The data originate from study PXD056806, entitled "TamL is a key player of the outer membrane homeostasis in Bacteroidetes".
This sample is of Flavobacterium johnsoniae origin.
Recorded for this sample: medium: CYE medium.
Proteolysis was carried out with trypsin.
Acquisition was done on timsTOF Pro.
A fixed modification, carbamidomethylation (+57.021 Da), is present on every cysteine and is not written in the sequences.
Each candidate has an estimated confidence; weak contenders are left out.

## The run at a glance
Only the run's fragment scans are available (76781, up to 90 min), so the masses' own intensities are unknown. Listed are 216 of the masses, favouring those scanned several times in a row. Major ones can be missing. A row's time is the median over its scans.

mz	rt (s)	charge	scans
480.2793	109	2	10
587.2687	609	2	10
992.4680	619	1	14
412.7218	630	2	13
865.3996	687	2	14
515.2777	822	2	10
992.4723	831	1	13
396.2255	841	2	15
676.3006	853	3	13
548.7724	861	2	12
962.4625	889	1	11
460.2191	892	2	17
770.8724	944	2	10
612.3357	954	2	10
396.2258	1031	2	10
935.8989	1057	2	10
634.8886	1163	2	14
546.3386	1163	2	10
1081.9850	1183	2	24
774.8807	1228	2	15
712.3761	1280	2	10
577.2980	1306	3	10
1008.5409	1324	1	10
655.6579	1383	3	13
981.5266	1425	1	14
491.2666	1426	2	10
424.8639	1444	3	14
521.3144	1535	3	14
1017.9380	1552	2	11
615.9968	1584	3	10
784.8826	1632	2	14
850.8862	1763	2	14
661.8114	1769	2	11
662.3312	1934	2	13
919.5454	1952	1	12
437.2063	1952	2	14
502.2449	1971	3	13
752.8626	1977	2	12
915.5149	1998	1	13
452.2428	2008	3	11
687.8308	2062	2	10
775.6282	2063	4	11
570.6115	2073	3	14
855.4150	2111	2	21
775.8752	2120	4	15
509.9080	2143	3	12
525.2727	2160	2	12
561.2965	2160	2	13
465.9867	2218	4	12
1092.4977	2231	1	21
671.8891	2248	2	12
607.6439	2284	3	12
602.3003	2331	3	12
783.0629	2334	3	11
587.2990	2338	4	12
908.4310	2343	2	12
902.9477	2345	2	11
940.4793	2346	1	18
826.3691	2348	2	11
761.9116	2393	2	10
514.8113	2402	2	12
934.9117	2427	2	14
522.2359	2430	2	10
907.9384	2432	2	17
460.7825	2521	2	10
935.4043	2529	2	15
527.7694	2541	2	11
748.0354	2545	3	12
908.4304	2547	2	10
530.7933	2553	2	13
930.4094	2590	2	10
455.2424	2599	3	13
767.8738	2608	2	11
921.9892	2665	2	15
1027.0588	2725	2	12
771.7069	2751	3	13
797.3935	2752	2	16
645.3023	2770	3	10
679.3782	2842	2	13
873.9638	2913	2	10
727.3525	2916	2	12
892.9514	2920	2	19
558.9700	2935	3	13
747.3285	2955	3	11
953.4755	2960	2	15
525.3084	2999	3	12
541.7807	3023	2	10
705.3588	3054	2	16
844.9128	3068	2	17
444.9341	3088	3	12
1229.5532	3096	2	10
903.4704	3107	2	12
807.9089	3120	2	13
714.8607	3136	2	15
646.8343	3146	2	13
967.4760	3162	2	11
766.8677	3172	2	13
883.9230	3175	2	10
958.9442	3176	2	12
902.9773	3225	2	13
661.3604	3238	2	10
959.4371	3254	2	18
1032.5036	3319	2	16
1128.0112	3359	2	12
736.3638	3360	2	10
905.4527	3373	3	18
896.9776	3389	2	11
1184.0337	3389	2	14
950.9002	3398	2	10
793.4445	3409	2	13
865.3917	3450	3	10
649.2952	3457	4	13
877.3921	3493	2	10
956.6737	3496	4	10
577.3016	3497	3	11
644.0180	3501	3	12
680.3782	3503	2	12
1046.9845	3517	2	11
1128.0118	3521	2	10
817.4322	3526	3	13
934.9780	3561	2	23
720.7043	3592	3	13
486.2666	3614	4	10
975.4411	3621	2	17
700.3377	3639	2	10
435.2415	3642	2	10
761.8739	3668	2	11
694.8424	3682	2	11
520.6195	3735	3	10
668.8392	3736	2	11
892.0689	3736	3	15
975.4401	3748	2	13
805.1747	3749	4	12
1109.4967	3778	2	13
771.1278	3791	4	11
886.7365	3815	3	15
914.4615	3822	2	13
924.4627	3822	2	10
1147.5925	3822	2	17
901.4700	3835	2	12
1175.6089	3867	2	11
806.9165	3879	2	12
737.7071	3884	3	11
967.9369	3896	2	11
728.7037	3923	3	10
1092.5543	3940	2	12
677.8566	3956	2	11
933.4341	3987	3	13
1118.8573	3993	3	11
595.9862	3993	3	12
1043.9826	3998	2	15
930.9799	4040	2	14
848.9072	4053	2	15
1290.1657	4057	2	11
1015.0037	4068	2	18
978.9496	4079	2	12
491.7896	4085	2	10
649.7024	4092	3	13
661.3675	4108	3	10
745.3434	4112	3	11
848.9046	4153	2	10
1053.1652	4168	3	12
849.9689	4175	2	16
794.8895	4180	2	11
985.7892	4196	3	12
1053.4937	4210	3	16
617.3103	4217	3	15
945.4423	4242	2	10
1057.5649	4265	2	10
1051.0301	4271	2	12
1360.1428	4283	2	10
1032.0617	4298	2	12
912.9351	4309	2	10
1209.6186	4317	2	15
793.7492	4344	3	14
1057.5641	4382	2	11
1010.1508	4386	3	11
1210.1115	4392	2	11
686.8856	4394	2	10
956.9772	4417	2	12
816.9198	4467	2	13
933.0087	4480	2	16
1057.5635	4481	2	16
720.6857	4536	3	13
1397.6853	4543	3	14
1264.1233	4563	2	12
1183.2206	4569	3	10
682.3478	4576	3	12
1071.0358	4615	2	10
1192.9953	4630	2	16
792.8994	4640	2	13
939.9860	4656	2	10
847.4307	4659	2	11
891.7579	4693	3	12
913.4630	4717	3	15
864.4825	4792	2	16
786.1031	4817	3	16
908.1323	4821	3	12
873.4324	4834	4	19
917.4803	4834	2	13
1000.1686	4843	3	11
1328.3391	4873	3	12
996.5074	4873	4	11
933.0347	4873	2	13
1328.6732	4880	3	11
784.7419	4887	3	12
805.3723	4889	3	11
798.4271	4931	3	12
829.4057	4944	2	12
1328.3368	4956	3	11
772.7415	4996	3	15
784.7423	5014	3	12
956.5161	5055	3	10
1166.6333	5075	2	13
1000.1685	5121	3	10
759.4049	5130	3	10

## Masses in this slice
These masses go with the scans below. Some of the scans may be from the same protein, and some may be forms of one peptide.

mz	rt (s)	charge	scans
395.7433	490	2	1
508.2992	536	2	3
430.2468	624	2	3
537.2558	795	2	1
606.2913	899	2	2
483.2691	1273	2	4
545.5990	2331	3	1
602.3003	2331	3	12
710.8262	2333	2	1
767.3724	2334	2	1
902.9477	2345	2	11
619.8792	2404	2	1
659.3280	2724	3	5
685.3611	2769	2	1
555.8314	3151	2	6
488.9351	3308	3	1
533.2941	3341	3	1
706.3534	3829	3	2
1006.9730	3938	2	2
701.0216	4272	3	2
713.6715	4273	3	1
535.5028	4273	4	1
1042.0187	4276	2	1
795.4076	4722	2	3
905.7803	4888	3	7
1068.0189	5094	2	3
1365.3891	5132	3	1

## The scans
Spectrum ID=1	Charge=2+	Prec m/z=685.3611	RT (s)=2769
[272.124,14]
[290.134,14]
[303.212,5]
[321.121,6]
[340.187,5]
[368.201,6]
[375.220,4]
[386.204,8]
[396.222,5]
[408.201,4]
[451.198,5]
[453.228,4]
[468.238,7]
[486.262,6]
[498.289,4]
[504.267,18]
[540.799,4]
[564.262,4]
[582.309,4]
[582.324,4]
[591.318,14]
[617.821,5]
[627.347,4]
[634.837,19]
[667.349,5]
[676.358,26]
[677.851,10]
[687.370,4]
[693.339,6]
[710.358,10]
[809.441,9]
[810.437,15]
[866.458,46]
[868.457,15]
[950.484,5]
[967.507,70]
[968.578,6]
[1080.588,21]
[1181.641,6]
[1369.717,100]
Fragment ions: parent at 1369.72 | y8 at 967.51 | y7 at 866.46 | parent-18^2+ at 676.36 | y9 at 1080.59 | y11^2+ at 634.84 | b5 at 504.27 | y10^2+ at 591.32 | b3 at 290.13 | b3-18 at 272.12 | y5 at 710.36 | y6 at 809.44 | b5-18 at 486.26 | y5-17 at 693.34 | y10 at 1181.64 | y6-18^2+ at 396.22 | y2 at 303.21 | y8-17 at 950.48 | EMFR internal at 564.26 | y9^2+ at 540.80 | y10-18^2+ at 582.31
ID: TSTITGVEMFRK [99%]
Protein: Elongation factor Tu (tuf, A5FIJ9)

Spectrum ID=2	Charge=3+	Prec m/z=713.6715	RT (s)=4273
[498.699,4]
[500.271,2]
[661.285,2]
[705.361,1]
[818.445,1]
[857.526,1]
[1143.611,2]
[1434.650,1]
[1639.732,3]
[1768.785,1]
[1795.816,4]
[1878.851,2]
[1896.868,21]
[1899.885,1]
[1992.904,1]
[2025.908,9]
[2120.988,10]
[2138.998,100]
Fragment ions: parent at 2139.00 | y19 at 1896.87 | y20 at 2025.91 | y18 at 1795.82 | y16 at 1639.73 | y19-18 at 1878.85 | y11 at 1143.61 | b5 at 500.27 | y8 at 818.45 | b20 at 1992.90 | y7 at 705.36 | b14 at 1434.65
ID: IETGVANTGDPVEIIGMGAEK and a calcium ion in place of two protons (+37.947 Da), position not fixed by the fragments [40%]
Protein: Elongation factor Tu (tuf, A5FIJ9), if the peptide is right

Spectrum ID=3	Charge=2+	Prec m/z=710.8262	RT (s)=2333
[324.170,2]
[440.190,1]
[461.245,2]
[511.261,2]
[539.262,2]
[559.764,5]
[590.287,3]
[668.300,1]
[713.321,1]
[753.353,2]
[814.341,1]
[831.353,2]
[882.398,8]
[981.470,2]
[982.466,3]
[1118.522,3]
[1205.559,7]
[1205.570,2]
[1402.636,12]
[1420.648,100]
Fragment ions: parent at 1420.65 | y7 at 882.40 | y10 at 1205.56 | y9^2+ at 559.76 | y5 at 590.29 | y9 at 1118.52 | y8 M+1 at 982.47 | y6 at 753.35 | a5 at 511.26 | b5 at 539.26 | y8 at 981.47 | SHV internal at 324.17 | y4 at 461.25 | b7 at 831.35 | b6 at 668.30 | b7-17 at 814.34 | b4 at 440.19
ID: NTSHVEYETANR [99%]
Protein: Elongation factor Tu (tuf, A5FIJ9)

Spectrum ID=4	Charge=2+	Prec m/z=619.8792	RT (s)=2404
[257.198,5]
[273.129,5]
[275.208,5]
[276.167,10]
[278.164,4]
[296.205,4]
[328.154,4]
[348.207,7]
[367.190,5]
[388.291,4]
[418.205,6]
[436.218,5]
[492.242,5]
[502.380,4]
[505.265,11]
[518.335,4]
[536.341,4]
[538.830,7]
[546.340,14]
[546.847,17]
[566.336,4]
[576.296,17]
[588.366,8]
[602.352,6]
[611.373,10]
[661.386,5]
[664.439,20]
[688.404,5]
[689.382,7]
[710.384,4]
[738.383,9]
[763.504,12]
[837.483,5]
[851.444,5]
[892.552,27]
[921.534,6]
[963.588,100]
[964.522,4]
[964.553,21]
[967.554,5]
Fragment ions: y8 at 963.59 | y7 at 892.55 | b8 at 964.55 | y5 at 664.44 | y9^2+ M+1 at 546.85 | y9^2+ at 546.34 | y6 at 763.50 | EVYI internal at 505.27 | parent-17^2+ at 611.37 | b2 at 276.17 | b6 at 738.38 | y2-18 at 257.20 | y2 at 275.21 | y3 at 388.29 | YILK internal at 518.34 | a6 at 710.38
ID: FKAEVYILKK [99%]
Protein: Elongation factor Tu (tuf, A5FIJ9)

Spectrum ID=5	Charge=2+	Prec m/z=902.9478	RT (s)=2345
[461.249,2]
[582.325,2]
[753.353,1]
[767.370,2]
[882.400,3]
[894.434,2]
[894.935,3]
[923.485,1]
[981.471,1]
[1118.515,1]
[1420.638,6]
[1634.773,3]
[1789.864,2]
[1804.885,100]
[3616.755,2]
Compared with scan 3, the neutral mass is about 384.24 Da heavier. Shared peaks include scan 3's y4, y6, y7, y8 and y9. Shifted by that mass: scan 3's b5 to 923.49 (b9 here).
Fragment ions: parent at 1804.89 | y12 at 1420.64 | y14 at 1634.77 | y7 at 882.40 | parent-17^2+ M+1 at 894.94 | parent-17^2+ at 894.43 | y13^2+ at 767.37 | b6-18 at 582.33 | y4 at 461.25 | b9 at 923.49 | y6 at 753.35 | y8 at 981.47 | y9 at 1118.52
ID: GITINTSHVEYETANR [99%]
Protein: Elongation factor Tu (tuf, A5FIJ9)

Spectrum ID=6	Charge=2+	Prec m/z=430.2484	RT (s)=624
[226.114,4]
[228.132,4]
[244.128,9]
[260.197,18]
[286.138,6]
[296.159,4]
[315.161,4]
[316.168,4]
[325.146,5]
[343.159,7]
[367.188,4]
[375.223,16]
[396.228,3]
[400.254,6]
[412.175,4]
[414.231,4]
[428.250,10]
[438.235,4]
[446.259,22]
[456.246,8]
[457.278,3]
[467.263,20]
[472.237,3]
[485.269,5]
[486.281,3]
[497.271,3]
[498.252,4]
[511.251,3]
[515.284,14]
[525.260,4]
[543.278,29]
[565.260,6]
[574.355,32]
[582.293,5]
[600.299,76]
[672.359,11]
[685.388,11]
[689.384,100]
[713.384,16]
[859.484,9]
Fragment ions: y6 at 689.38 | b6 at 600.30 | y5 at 574.36 | y4 at 446.26 | b5-18 at 467.26 | y2 at 260.20 | y3 at 375.22 | b7 at 713.38 | y6-17 at 672.36 | a7 at 685.39 | y4-18 at 428.25 | parent at 859.48 | DK internal at 244.13 | b3 at 286.14 | b5 at 485.27 | b6-18 at 582.29 | b4 at 414.23 | b4-18 at 396.23 | a5 at 457.28
ID: GIDKADIK [99%]
Protein: Elongation factor Tu (tuf, A5FIJ9)

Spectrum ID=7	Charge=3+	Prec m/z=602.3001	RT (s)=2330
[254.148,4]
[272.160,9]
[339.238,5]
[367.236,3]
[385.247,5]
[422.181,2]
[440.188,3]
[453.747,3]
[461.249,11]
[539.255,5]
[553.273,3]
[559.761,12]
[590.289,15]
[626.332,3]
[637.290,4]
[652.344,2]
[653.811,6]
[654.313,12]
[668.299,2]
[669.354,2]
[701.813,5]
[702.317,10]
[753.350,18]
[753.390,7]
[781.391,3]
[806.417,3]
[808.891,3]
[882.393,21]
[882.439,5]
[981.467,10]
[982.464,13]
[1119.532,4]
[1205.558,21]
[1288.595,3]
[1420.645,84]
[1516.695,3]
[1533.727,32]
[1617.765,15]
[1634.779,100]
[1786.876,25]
Same neutral mass as scan 5, in a different charge state and at about the same time. Recurring here: that scan's y4, y6, y7, y8, y12 and y14.
Fragment ions: y14 at 1634.78 | y12 at 1420.65 | y13 at 1533.73 | y7 at 882.39 | y10 at 1205.56 | y6 at 753.35 | y14-17 at 1617.77 | y5 at 590.29 | y9^2+ at 559.76 | y4 at 461.25 | y12-17^2+ at 702.32 | y8 at 981.47 | b3 at 272.16 | y11^2+ at 653.81 | y12-18^2+ at 701.81 | b4 at 385.25 | b3-18 at 254.15 | y14-18^2+ at 808.89 | y11-18 at 1288.60 | b4-18 at 367.24 | y13-17 at 1516.70 | b8-18 at 806.42 | NTSH internal at 440.19 | b7-18 at 669.35
ID: GITINTSHVEYETANR [99%]
Protein: Elongation factor Tu (tuf, A5FIJ9)

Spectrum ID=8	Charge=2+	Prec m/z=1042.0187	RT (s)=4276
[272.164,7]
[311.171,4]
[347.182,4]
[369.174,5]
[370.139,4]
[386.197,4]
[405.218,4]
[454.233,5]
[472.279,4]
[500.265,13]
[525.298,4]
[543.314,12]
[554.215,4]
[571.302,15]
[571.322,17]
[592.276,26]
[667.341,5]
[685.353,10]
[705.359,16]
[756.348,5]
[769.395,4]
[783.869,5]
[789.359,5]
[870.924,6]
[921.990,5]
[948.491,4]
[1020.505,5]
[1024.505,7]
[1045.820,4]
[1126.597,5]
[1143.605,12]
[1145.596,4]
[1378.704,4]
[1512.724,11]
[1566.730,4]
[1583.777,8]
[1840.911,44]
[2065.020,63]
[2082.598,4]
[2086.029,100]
Fragment ions: y19 at 1840.91 | y6 at 592.28 | y7 at 705.36 | b6 at 571.30 | b5 at 500.27 | a6 at 543.31 | y11 at 1143.61 | y15 at 1512.72 | b7 at 685.35 | y16 at 1583.78 | y16-17^2+ at 783.87 | y11-17 at 1126.60 | b7-18 at 667.34 | GDPV internal at 369.17 | b14 at 1378.70 | y16-17 at 1566.73 | y4-18 at 386.20 | a5 at 472.28
ID: IETGVANT(-18.01)GDPVEIIGMGAEK [25%]; else IETGVANTGD(-18.01)PVEIIGMGAEK [15%]
The peaks do not settle the modification site.
Protein: Elongation factor Tu (tuf, A5FIJ9), if the peptide is right

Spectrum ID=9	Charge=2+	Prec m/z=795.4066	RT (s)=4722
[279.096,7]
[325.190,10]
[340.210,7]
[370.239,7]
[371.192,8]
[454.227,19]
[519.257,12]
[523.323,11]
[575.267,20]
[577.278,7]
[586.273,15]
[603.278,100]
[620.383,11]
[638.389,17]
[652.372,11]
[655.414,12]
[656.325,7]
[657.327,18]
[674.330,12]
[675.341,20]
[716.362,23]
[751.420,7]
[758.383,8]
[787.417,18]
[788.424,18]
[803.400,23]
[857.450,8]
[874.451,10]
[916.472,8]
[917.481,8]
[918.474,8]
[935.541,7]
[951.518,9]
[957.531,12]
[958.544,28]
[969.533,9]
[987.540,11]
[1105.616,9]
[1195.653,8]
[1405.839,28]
Fragment ions: y6 at 603.28 | y7 at 716.36 | y8 at 803.40 | b6 at 575.27 | PAGVE internal at 454.23 | b8 at 787.42 | b7 at 674.33 | b10 at 987.54 | b9 at 874.45 | b10-18 at 969.53 | y9 M+1 at 917.48 | y9 at 916.47 | b7-18 at 656.33 | y2 at 279.10
ID: TTDVTGVISLPAGVEM [90%]
Protein: Elongation factor Tu (tuf, A5FIJ9)

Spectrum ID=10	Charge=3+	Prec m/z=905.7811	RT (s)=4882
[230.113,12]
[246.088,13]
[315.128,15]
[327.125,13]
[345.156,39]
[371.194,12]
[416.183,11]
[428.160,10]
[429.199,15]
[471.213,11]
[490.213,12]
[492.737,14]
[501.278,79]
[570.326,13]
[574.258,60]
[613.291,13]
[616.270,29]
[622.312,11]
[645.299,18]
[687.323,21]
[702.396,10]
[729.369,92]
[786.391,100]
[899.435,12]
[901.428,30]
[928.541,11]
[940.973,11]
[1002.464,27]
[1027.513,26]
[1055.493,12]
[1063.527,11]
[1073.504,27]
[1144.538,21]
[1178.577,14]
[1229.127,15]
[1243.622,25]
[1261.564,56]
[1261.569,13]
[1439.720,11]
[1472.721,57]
Fragment ions: y7 at 786.39 | y6 at 729.37 | y4 at 501.28 | b6 at 574.26 | b15 at 1472.72 | b3 at 345.16 | y8 at 901.43 | y10 at 1073.50 | y9 at 1002.46 | y20-17^2+ at 1027.51 | y12 at 1243.62 | y11 at 1144.54 | b7 at 645.30 | y9-18^2+ at 492.74 | b2 at 246.09 | QT internal at 230.11 | y10-18 at 1055.49 | y12^2+ at 622.31
ID: NMVTGAAQMDGAILVVAATDGPMPQTR [90%]
Protein: Elongation factor Tu (tuf, A5FIJ9)

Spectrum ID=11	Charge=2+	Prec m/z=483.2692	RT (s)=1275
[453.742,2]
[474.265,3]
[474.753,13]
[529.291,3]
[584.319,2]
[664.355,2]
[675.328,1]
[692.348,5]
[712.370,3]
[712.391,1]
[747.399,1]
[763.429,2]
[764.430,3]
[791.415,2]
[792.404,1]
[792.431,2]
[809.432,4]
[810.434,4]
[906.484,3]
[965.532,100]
Fragment ions: parent at 965.53 | parent-17^2+ at 474.75 | b5 at 692.35 | y6 at 809.43 | parent-18^2+ at 474.27 | b4 at 529.29 | y5 at 712.37 | y4 at 584.32 | a5 at 664.36 | b6 at 791.42 | b5-17 at 675.33 | y6-17 at 792.40
ID: RPQFYVR [99%]
Protein: Elongation factor Tu (tuf, A5FIJ9)

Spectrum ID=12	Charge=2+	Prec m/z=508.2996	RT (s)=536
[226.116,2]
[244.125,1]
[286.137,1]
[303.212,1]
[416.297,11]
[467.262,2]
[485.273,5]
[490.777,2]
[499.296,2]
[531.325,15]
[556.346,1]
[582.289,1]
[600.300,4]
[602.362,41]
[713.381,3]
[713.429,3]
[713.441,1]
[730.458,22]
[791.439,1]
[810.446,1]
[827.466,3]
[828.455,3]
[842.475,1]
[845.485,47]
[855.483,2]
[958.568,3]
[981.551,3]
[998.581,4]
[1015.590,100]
Relative to scan 6, this peptide measures about 156.10 Da heavier. The peaks in common include scan 6's b3, b5, b6 and b7. Moved by the same mass: that scan's y2 to 416.30 (y3 here), y3 to 531.33 (y4 here), y4 to 602.36 (y5 here), y5 to 730.46 (y6 here), y6 to 845.49 (y7 here).
Fragment ions: parent at 1015.59 | y7 at 845.49 | y5 at 602.36 | y6 at 730.46 | y4 at 531.33 | y3 at 416.30 | b5 at 485.27 | b6 at 600.30 | y8 at 958.57 | y6-17 at 713.43 | y7-18 at 827.47 | y7-17 at 828.46 | b7 at 713.38 | b5-18 at 467.26 | parent-18^2+ at 499.30 | b3 at 286.14 | b6-18 at 582.29 | y2 at 303.21
ID: GIDKADIKR [99%]
Protein: Elongation factor Tu (tuf, A5FIJ9)

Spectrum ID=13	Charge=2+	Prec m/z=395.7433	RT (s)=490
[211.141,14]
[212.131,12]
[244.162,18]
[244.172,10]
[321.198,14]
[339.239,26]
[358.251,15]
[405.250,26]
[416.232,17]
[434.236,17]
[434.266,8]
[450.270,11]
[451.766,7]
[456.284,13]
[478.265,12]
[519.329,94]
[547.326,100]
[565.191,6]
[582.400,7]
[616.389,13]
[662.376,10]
Fragment ions: none
ID: no peptide assigned

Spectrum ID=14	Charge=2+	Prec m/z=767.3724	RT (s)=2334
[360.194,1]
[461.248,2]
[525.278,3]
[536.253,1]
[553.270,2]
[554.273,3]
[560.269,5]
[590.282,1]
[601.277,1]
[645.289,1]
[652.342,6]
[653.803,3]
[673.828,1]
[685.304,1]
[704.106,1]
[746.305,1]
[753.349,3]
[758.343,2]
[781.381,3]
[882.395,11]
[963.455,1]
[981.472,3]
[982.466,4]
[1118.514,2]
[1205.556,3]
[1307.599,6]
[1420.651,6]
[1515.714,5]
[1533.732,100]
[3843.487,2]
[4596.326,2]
Against scan 3, the neutral mass is about 113.09 Da heavier. Shared peaks include scan 3's y4, y5, y6, y7, y8, y9 and y10. Shifted by that mass: scan 3's b4 to 553.27 (b5 here), b5 to 652.34 (b6 here), b6 to 781.38 (b7 here).
Fragment ions: parent at 1533.73 | y7 at 882.40 | y12 at 1420.65 | b6 at 652.34 | y11^2+ at 653.80 | a5 at 525.28 | y10 at 1205.56 | y8 at 981.47 | y6 at 753.35 | b7 at 781.38 | b5 at 553.27 | y4 at 461.25 | y9 at 1118.51 | y5 at 590.28 | y3 at 360.19 | y11-17^2+ at 645.29 | y8-18 at 963.46 | b5-17 at 536.25
ID: INTSHVEYETANR [99%]
Protein: Elongation factor Tu (tuf, A5FIJ9)

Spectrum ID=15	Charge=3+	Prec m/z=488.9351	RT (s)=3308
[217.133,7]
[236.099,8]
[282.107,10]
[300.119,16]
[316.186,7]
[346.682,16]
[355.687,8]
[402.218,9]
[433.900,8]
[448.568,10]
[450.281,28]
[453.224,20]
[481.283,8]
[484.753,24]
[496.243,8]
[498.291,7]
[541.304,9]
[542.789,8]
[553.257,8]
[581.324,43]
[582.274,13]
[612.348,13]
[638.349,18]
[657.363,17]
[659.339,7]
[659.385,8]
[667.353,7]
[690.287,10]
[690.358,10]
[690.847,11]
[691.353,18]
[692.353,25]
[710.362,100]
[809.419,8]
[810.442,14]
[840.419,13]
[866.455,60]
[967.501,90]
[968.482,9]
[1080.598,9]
Fragment ions: y5 at 710.36 | y8 at 967.50 | y7 at 866.46 | y4 at 581.32 | y3 at 450.28 | y5-18 at 692.35 | b7-18 at 638.35 | y5-18^2+ at 346.68 | y9 at 1080.60 | y5^2+ at 355.69 | y6 at 809.42 | y12-18^2+ at 667.35 | y3-17^2+ at 217.13 | b5 at 498.29 | TIT internal at 316.19
ID: LT(-18.01)STITGVEMFRK [35%]; else LTST(-18.01)ITGVEMFRK [30%]; else LTS(-18.01)TITGVEMFRK [25%]
The peaks do not settle the modification site.
Protein: Elongation factor Tu (tuf, A5FIJ9)

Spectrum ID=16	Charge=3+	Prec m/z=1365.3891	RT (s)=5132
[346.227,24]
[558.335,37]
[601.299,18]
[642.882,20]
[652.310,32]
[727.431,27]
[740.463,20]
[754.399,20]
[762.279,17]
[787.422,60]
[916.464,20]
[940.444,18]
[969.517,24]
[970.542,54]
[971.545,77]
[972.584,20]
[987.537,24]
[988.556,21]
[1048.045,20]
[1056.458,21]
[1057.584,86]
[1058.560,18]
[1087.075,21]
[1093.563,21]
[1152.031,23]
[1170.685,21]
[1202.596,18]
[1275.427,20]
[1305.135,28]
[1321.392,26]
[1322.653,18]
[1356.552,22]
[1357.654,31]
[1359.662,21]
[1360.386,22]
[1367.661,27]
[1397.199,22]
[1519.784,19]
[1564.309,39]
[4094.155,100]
Fragment ions: parent at 4094.16 | y10 at 1057.58 | b8 at 787.42 | y9 at 970.54 | y5 at 558.34 | y14^2+ at 727.43 | b10-18 at 969.52 | b10 at 987.54 | y11 at 1170.69
ID: TTDVTGVISLPAGVEMVMPGDNLTIEVALLSPIAMNVGLR [60%]
Protein: Elongation factor Tu (tuf, A5FIJ9), if the peptide is right

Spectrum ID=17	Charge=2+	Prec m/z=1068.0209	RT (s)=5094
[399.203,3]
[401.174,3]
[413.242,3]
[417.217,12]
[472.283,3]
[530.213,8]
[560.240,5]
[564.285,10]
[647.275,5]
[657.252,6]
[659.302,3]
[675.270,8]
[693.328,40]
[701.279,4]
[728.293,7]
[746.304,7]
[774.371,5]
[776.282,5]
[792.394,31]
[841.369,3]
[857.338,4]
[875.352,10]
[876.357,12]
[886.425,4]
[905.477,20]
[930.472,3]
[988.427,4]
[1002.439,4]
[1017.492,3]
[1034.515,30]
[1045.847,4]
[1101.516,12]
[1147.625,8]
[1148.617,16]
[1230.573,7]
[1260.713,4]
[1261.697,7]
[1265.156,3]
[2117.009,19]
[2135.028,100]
Fragment ions: parent at 2135.03 | y5 at 693.33 | y6 at 792.39 | y8 at 1034.52 | y7 at 905.48 | b10 at 1101.52 | b8 at 875.35 | y4 at 564.29 | y9 at 1147.63 | b6 at 675.27 | b7-18 at 728.29 | b7 at 746.30 | b11 at 1230.57 | b6-18 at 657.25 | a6 at 647.28 | y6-18 at 774.37 | b5 at 560.24 | b8-18 at 857.34 | b9 at 988.43 | y8-17 at 1017.49
ID: VDMVDDAELLELVEM(+15.99)EIR [99%]
Protein: Elongation factor Tu (tuf, A5FIJ9)

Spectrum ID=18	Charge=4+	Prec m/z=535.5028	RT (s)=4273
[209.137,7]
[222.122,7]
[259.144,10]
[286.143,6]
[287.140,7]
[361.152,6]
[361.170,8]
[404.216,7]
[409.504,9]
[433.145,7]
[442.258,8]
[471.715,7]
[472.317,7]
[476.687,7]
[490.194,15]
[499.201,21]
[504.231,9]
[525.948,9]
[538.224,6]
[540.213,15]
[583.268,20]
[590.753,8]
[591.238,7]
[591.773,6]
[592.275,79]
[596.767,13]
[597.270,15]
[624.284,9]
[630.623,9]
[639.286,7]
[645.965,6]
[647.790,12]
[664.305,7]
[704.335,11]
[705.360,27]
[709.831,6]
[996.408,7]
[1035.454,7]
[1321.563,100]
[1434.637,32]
Fragment ions: b13 at 1321.56 | y6 at 592.28 | b14 at 1434.64 | y7 at 705.36 | y4 at 404.22 | b10 at 996.41 | b6-18 at 591.24 | b5 at 538.22
ID: IETGVANTGDPVEIIGMGAEK + a calcium ion in place of two protons (+37.947 Da) (site open) [40%]
Protein: Elongation factor Tu (tuf, A5FIJ9), if the peptide is right

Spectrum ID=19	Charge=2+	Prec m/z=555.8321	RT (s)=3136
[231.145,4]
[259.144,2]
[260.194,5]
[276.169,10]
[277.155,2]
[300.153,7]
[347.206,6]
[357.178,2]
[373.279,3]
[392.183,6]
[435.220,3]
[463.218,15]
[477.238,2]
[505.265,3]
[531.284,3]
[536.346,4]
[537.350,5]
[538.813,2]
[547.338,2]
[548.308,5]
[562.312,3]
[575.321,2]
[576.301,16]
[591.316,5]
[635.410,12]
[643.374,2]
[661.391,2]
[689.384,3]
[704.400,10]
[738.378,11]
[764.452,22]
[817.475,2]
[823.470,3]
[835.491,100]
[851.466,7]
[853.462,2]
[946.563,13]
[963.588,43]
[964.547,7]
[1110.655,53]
Compared with scan 4, the neutral mass is about 128.09 Da lighter. Recurring here: scan 4's b2, b6 and b8. Moved by the same mass: scan 4's y3 to 260.19 (y2 here), y5 to 536.35 (y4 here), y6 to 635.41 (y5 here), y7 to 764.45 (y6 here), y8 to 835.49 (y7 here).
Fragment ions: y7 at 835.49 | parent at 1110.66 | y8 at 963.59 | y6 at 764.45 | AEVY internal at 463.22 | y8-17 at 946.56 | y5 at 635.41 | b6 at 738.38 | b2 at 276.17 | AEV internal at 300.15 | b7 at 851.47 | b8 at 964.55 | b3 at 347.21 | EVY internal at 392.18 | y2 at 260.19 | y4 at 536.35 | EVYI internal at 505.27 | a7 at 823.47 | y3 at 373.28 | y7-18 at 817.48 | b2-17 at 259.14 | YI internal at 277.16 | b5 at 575.32
ID: FKAEVYILK [99%]
Protein: Elongation factor Tu (tuf, A5FIJ9)

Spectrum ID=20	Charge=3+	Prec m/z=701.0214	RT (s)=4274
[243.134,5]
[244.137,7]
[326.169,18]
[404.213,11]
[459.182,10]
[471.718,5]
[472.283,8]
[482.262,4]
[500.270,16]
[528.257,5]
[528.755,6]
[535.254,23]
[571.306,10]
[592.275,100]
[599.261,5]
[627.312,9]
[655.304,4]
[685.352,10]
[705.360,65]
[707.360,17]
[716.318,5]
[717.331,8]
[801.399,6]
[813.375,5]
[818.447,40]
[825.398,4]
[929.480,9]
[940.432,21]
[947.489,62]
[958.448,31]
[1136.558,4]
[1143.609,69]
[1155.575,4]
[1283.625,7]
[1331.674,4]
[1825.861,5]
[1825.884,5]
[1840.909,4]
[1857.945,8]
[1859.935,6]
Fragment ions: y6 at 592.28 | y11 at 1143.61 | y7 at 705.36 | y9 at 947.49 | y8 at 818.45 | b10 at 958.45 | y5 at 535.25 | b10-18 at 940.43 | b3-18 at 326.17 | b5 at 500.27 | y4 at 404.21 | b6 at 571.31 | b7 at 685.35 | y9-18 at 929.48 | b13 at 1283.63 | y16^2+ at 801.40 | b19 at 1825.88 | b2 at 243.13 | b9-18 at 825.40 | y19-18 at 1840.91 | b12-18 at 1136.56 | b5-18 at 482.26
ID: IETGVANTGDPVEIIGMGAEK [99%]
Protein: Elongation factor Tu (tuf, A5FIJ9)

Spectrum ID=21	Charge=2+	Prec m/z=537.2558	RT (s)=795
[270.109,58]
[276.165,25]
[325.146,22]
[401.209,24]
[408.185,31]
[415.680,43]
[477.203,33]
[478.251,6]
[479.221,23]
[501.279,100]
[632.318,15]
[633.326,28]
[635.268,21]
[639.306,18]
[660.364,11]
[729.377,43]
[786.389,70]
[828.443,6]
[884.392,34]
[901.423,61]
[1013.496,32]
Against scan 10, this peptide measures about 1641.82 Da lighter. Shared peaks include that scan's y4, y6, y7 and y8.
Fragment ions: y4 at 501.28 | y7 at 786.39 | y8 at 901.42 | b3-18 at 270.11 | y6 at 729.38 | y8-17 at 884.39 | y2 at 276.17 | y5 at 632.32
ID: ATDGPMPQTR [99%]
Protein: Elongation factor Tu (tuf, A5FIJ9)

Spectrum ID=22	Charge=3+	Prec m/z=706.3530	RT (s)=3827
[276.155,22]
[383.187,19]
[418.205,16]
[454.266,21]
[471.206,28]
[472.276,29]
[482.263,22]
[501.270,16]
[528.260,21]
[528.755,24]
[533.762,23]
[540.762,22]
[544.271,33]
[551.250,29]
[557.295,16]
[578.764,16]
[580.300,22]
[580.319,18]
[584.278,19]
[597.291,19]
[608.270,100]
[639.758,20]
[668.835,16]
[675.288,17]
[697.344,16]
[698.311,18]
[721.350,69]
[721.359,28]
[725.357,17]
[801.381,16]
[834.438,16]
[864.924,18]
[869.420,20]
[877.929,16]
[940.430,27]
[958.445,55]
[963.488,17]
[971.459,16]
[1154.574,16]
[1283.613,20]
Relative to scan 20, the neutral mass is about 15.99 Da heavier. Shared peaks include scan 20's b10 and b13. Moved by the same mass: that scan's y5 to 551.25, y6 to 608.27, y7 to 721.36, y8 to 834.44, y9 to 963.49.
Fragment ions: y6 at 608.27 | b10 at 958.45 | y6-64 at 544.27 | y5 at 551.25 | y7 at 721.36 | b10-18 at 940.43 | y2 at 276.16 | b5-18 at 482.26 | y11^2+ at 580.30 | b13 at 1283.61 | b4-18 at 383.19 | y9 at 963.49 | y8 at 834.44 | b12 at 1154.57
ID: IETGVANTGDPVEIIGM(+15.99)GAEK [90%]
Protein: Elongation factor Tu (tuf, A5FIJ9)

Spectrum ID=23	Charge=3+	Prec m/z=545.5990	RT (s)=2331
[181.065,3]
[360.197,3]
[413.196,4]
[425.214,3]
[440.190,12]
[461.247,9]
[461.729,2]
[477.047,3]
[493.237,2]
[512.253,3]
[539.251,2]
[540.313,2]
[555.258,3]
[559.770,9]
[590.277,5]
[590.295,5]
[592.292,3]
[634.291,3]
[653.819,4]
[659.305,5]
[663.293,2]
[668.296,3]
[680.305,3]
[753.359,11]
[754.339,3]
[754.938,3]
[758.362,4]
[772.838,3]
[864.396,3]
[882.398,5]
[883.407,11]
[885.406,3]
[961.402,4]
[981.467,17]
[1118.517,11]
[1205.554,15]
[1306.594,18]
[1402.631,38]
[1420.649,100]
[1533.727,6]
Against scan 14, this peptide measures about 101.04 Da heavier. Shared peaks include that scan's y4, y5, y6, y7, y8, y9, y10 and y12.
Fragment ions: y12 at 1420.65 | y12-18 at 1402.63 | y11 at 1306.59 | y8 at 981.47 | y10 at 1205.55 | NTSH internal at 440.19 | y9 at 1118.52 | y6 at 753.36 | y9^2+ at 559.77 | y4 at 461.25 | y13 at 1533.73 | y7 at 882.40 | y5 at 590.30 | y13-18^2+ at 758.36 | b4-17 at 413.20 | y7-18 at 864.40 | y3 at 360.20 | TSHV internal at 425.21
ID: TINTSHVEYETANR [99%]
Protein: Elongation factor Tu (tuf, A5FIJ9)

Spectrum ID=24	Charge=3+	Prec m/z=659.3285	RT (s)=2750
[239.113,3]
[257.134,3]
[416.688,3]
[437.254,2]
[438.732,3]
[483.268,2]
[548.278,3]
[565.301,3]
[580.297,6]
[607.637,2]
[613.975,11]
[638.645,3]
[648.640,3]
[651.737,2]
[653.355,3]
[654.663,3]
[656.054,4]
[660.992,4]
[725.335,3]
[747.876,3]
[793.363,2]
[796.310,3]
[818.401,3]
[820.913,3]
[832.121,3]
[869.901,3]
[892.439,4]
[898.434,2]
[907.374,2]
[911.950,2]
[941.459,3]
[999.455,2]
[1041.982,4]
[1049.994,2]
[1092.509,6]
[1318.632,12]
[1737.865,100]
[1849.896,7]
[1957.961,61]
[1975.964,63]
Fragment ions: y13 at 1737.87 | parent at 1975.96 | b14-18^2+ at 892.44 | b2 at 239.11 | y12^2+ at 820.91 | y3 at 437.25 | y7^2+ at 483.27
ID: HTPFHNNYRPQFYVR [90%]
Protein: Elongation factor Tu (tuf, A5FIJ9)

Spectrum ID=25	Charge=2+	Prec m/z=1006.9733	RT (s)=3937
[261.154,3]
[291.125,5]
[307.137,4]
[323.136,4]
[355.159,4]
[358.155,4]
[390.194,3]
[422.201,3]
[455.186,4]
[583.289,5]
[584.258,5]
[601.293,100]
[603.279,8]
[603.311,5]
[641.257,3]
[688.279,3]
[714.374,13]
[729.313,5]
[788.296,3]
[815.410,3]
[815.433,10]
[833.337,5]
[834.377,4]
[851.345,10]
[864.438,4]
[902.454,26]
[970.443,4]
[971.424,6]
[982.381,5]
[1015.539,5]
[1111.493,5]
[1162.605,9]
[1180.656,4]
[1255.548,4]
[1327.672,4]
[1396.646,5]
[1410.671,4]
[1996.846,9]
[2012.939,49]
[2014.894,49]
Fragment ions: y5 at 601.29 | parent at 2012.94 | y8 at 902.45 | y6 at 714.37 | b7 at 851.35 | y7 at 815.43 | y10 at 1162.61 | y9 at 1015.54 | y5-18 at 583.29 | b7-18 at 833.34 | y5-17 at 584.26 | b9 at 1111.49 | b3 at 358.16 | PNEN internal at 455.19 | y3 at 390.19 | y2 at 261.15 | b6 at 688.28
ID: EVEESNYFLSTIPNENK [99%]
Protein: Hypothetical lipoprotein (Fjoh_4302, A5FBV5)

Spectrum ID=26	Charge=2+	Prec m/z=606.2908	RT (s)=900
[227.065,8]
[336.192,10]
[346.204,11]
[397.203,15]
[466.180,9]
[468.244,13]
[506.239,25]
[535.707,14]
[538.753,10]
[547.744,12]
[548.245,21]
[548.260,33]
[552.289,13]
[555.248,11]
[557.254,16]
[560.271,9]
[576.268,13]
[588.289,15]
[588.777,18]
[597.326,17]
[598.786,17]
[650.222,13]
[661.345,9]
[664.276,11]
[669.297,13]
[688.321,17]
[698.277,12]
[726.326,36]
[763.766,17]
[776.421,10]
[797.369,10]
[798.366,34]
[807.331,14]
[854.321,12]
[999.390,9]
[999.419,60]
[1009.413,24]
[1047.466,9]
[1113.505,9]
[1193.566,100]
Fragment ions: y9 at 999.42 | y6 at 726.33 | y4 at 506.24 | y10-17^2+ at 548.25 | b7-18 at 688.32 | b4-18 at 397.20 | y5 at 669.30 | b5-18 at 468.24 | y10-18^2+ at 547.74 | y3 at 346.20 | y7 at 797.37 | b10-18 at 1047.47
ID: VLSDAGYCQAK [99%]
Protein: Elongation factor Tu (tuf, A5FIJ9)

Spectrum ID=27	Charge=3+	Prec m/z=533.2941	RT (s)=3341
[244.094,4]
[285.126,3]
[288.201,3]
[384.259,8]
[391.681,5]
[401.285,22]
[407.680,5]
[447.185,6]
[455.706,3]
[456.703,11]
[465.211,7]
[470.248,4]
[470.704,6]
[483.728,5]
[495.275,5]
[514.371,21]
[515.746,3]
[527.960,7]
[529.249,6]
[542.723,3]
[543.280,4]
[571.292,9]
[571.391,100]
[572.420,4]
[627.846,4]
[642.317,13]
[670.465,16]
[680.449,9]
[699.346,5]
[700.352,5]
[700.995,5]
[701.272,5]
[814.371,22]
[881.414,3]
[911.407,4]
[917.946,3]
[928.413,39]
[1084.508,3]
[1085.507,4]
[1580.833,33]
Fragment ions: y5 at 571.39 | b9 at 928.41 | b8 at 814.37 | y3 at 401.29 | y4 at 514.37 | y6 at 670.47 | b6 at 642.32 | b5 at 571.29 | y3-17 at 384.26 | b7 at 699.35 | AGD internal at 244.09 | b11 M+1 at 1085.51 | b11 at 1084.51 | b9-18^2+ at 455.71 | y2 at 288.20
ID: LDRGEAGDNVGLLLR [99%]
Protein: Elongation factor Tu (tuf, A5FIJ9)

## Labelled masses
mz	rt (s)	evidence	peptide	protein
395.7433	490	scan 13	unknown	-
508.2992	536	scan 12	GIDKADIKR	tuf
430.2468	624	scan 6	GIDKADIK	tuf
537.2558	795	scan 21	ATDGPMPQTR	tuf
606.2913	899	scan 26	VLSDAGYCQAK	tuf
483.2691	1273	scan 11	RPQFYVR	tuf
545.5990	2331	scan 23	TINTSHVEYETANR	tuf
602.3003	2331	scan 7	GITINTSHVEYETANR	tuf
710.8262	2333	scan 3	NTSHVEYETANR	tuf
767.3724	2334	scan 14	INTSHVEYETANR	tuf
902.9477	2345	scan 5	GITINTSHVEYETANR	tuf
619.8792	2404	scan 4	FKAEVYILKK	tuf
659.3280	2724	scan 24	HTPFHNNYRPQFYVR	tuf
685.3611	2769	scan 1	TSTITGVEMFRK	tuf
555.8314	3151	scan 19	FKAEVYILK	tuf
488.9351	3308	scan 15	LT(-18.01)STITGVEMFRK (site uncertain)	tuf
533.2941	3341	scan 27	LDRGEAGDNVGLLLR	tuf
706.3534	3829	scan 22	IETGVANTGDPVEIIGM(+15.99)GAEK	tuf
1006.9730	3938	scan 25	EVEESNYFLSTIPNENK	Hypothetical lipoprotein (A5FBV5)
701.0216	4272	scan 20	IETGVANTGDPVEIIGMGAEK	tuf
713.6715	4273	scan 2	IETGVANTGDPVEIIGMGAEK, carrying a calcium ion in place of two protons (+37.947 Da) at an undetermined site (only a guess)	tuf, if the peptide is right
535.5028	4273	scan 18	IETGVANTGDPVEIIGMGAEK and a calcium ion in place of two protons (+37.947 Da), position not fixed by the fragments (only a guess)	tuf, if the peptide is right
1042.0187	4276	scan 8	IETGVANT(-18.01)GDPVEIIGMGAEK (only a guess)	tuf, if the peptide is right
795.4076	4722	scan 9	TTDVTGVISLPAGVEM	tuf
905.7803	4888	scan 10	NMVTGAAQMDGAILVVAATDGPMPQTR	tuf
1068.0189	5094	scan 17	VDMVDDAELLELVEM(+15.99)EIR	tuf
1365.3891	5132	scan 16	TTDVTGVISLPAGVEMVMPGDNLTIEVALLSPIAMNVGLR (uncertain)	tuf, if the peptide is right

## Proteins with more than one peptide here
- Scans 1, 3, 4, 5, 6, 7, 9, 10, 11, 12, 14, 15, 17, 19, 20, 21, 22, 23, 24, 26 and 27: 19 peptides of Elongation factor Tu (tuf, A5FIJ9). These scans cover residues 35-45, 60-75, 91-117, 138-155, 232-265, 267-290, 306-315 and 321-351 of its 395 residues. Scans 2, 8, 16 and 18 may belong here too.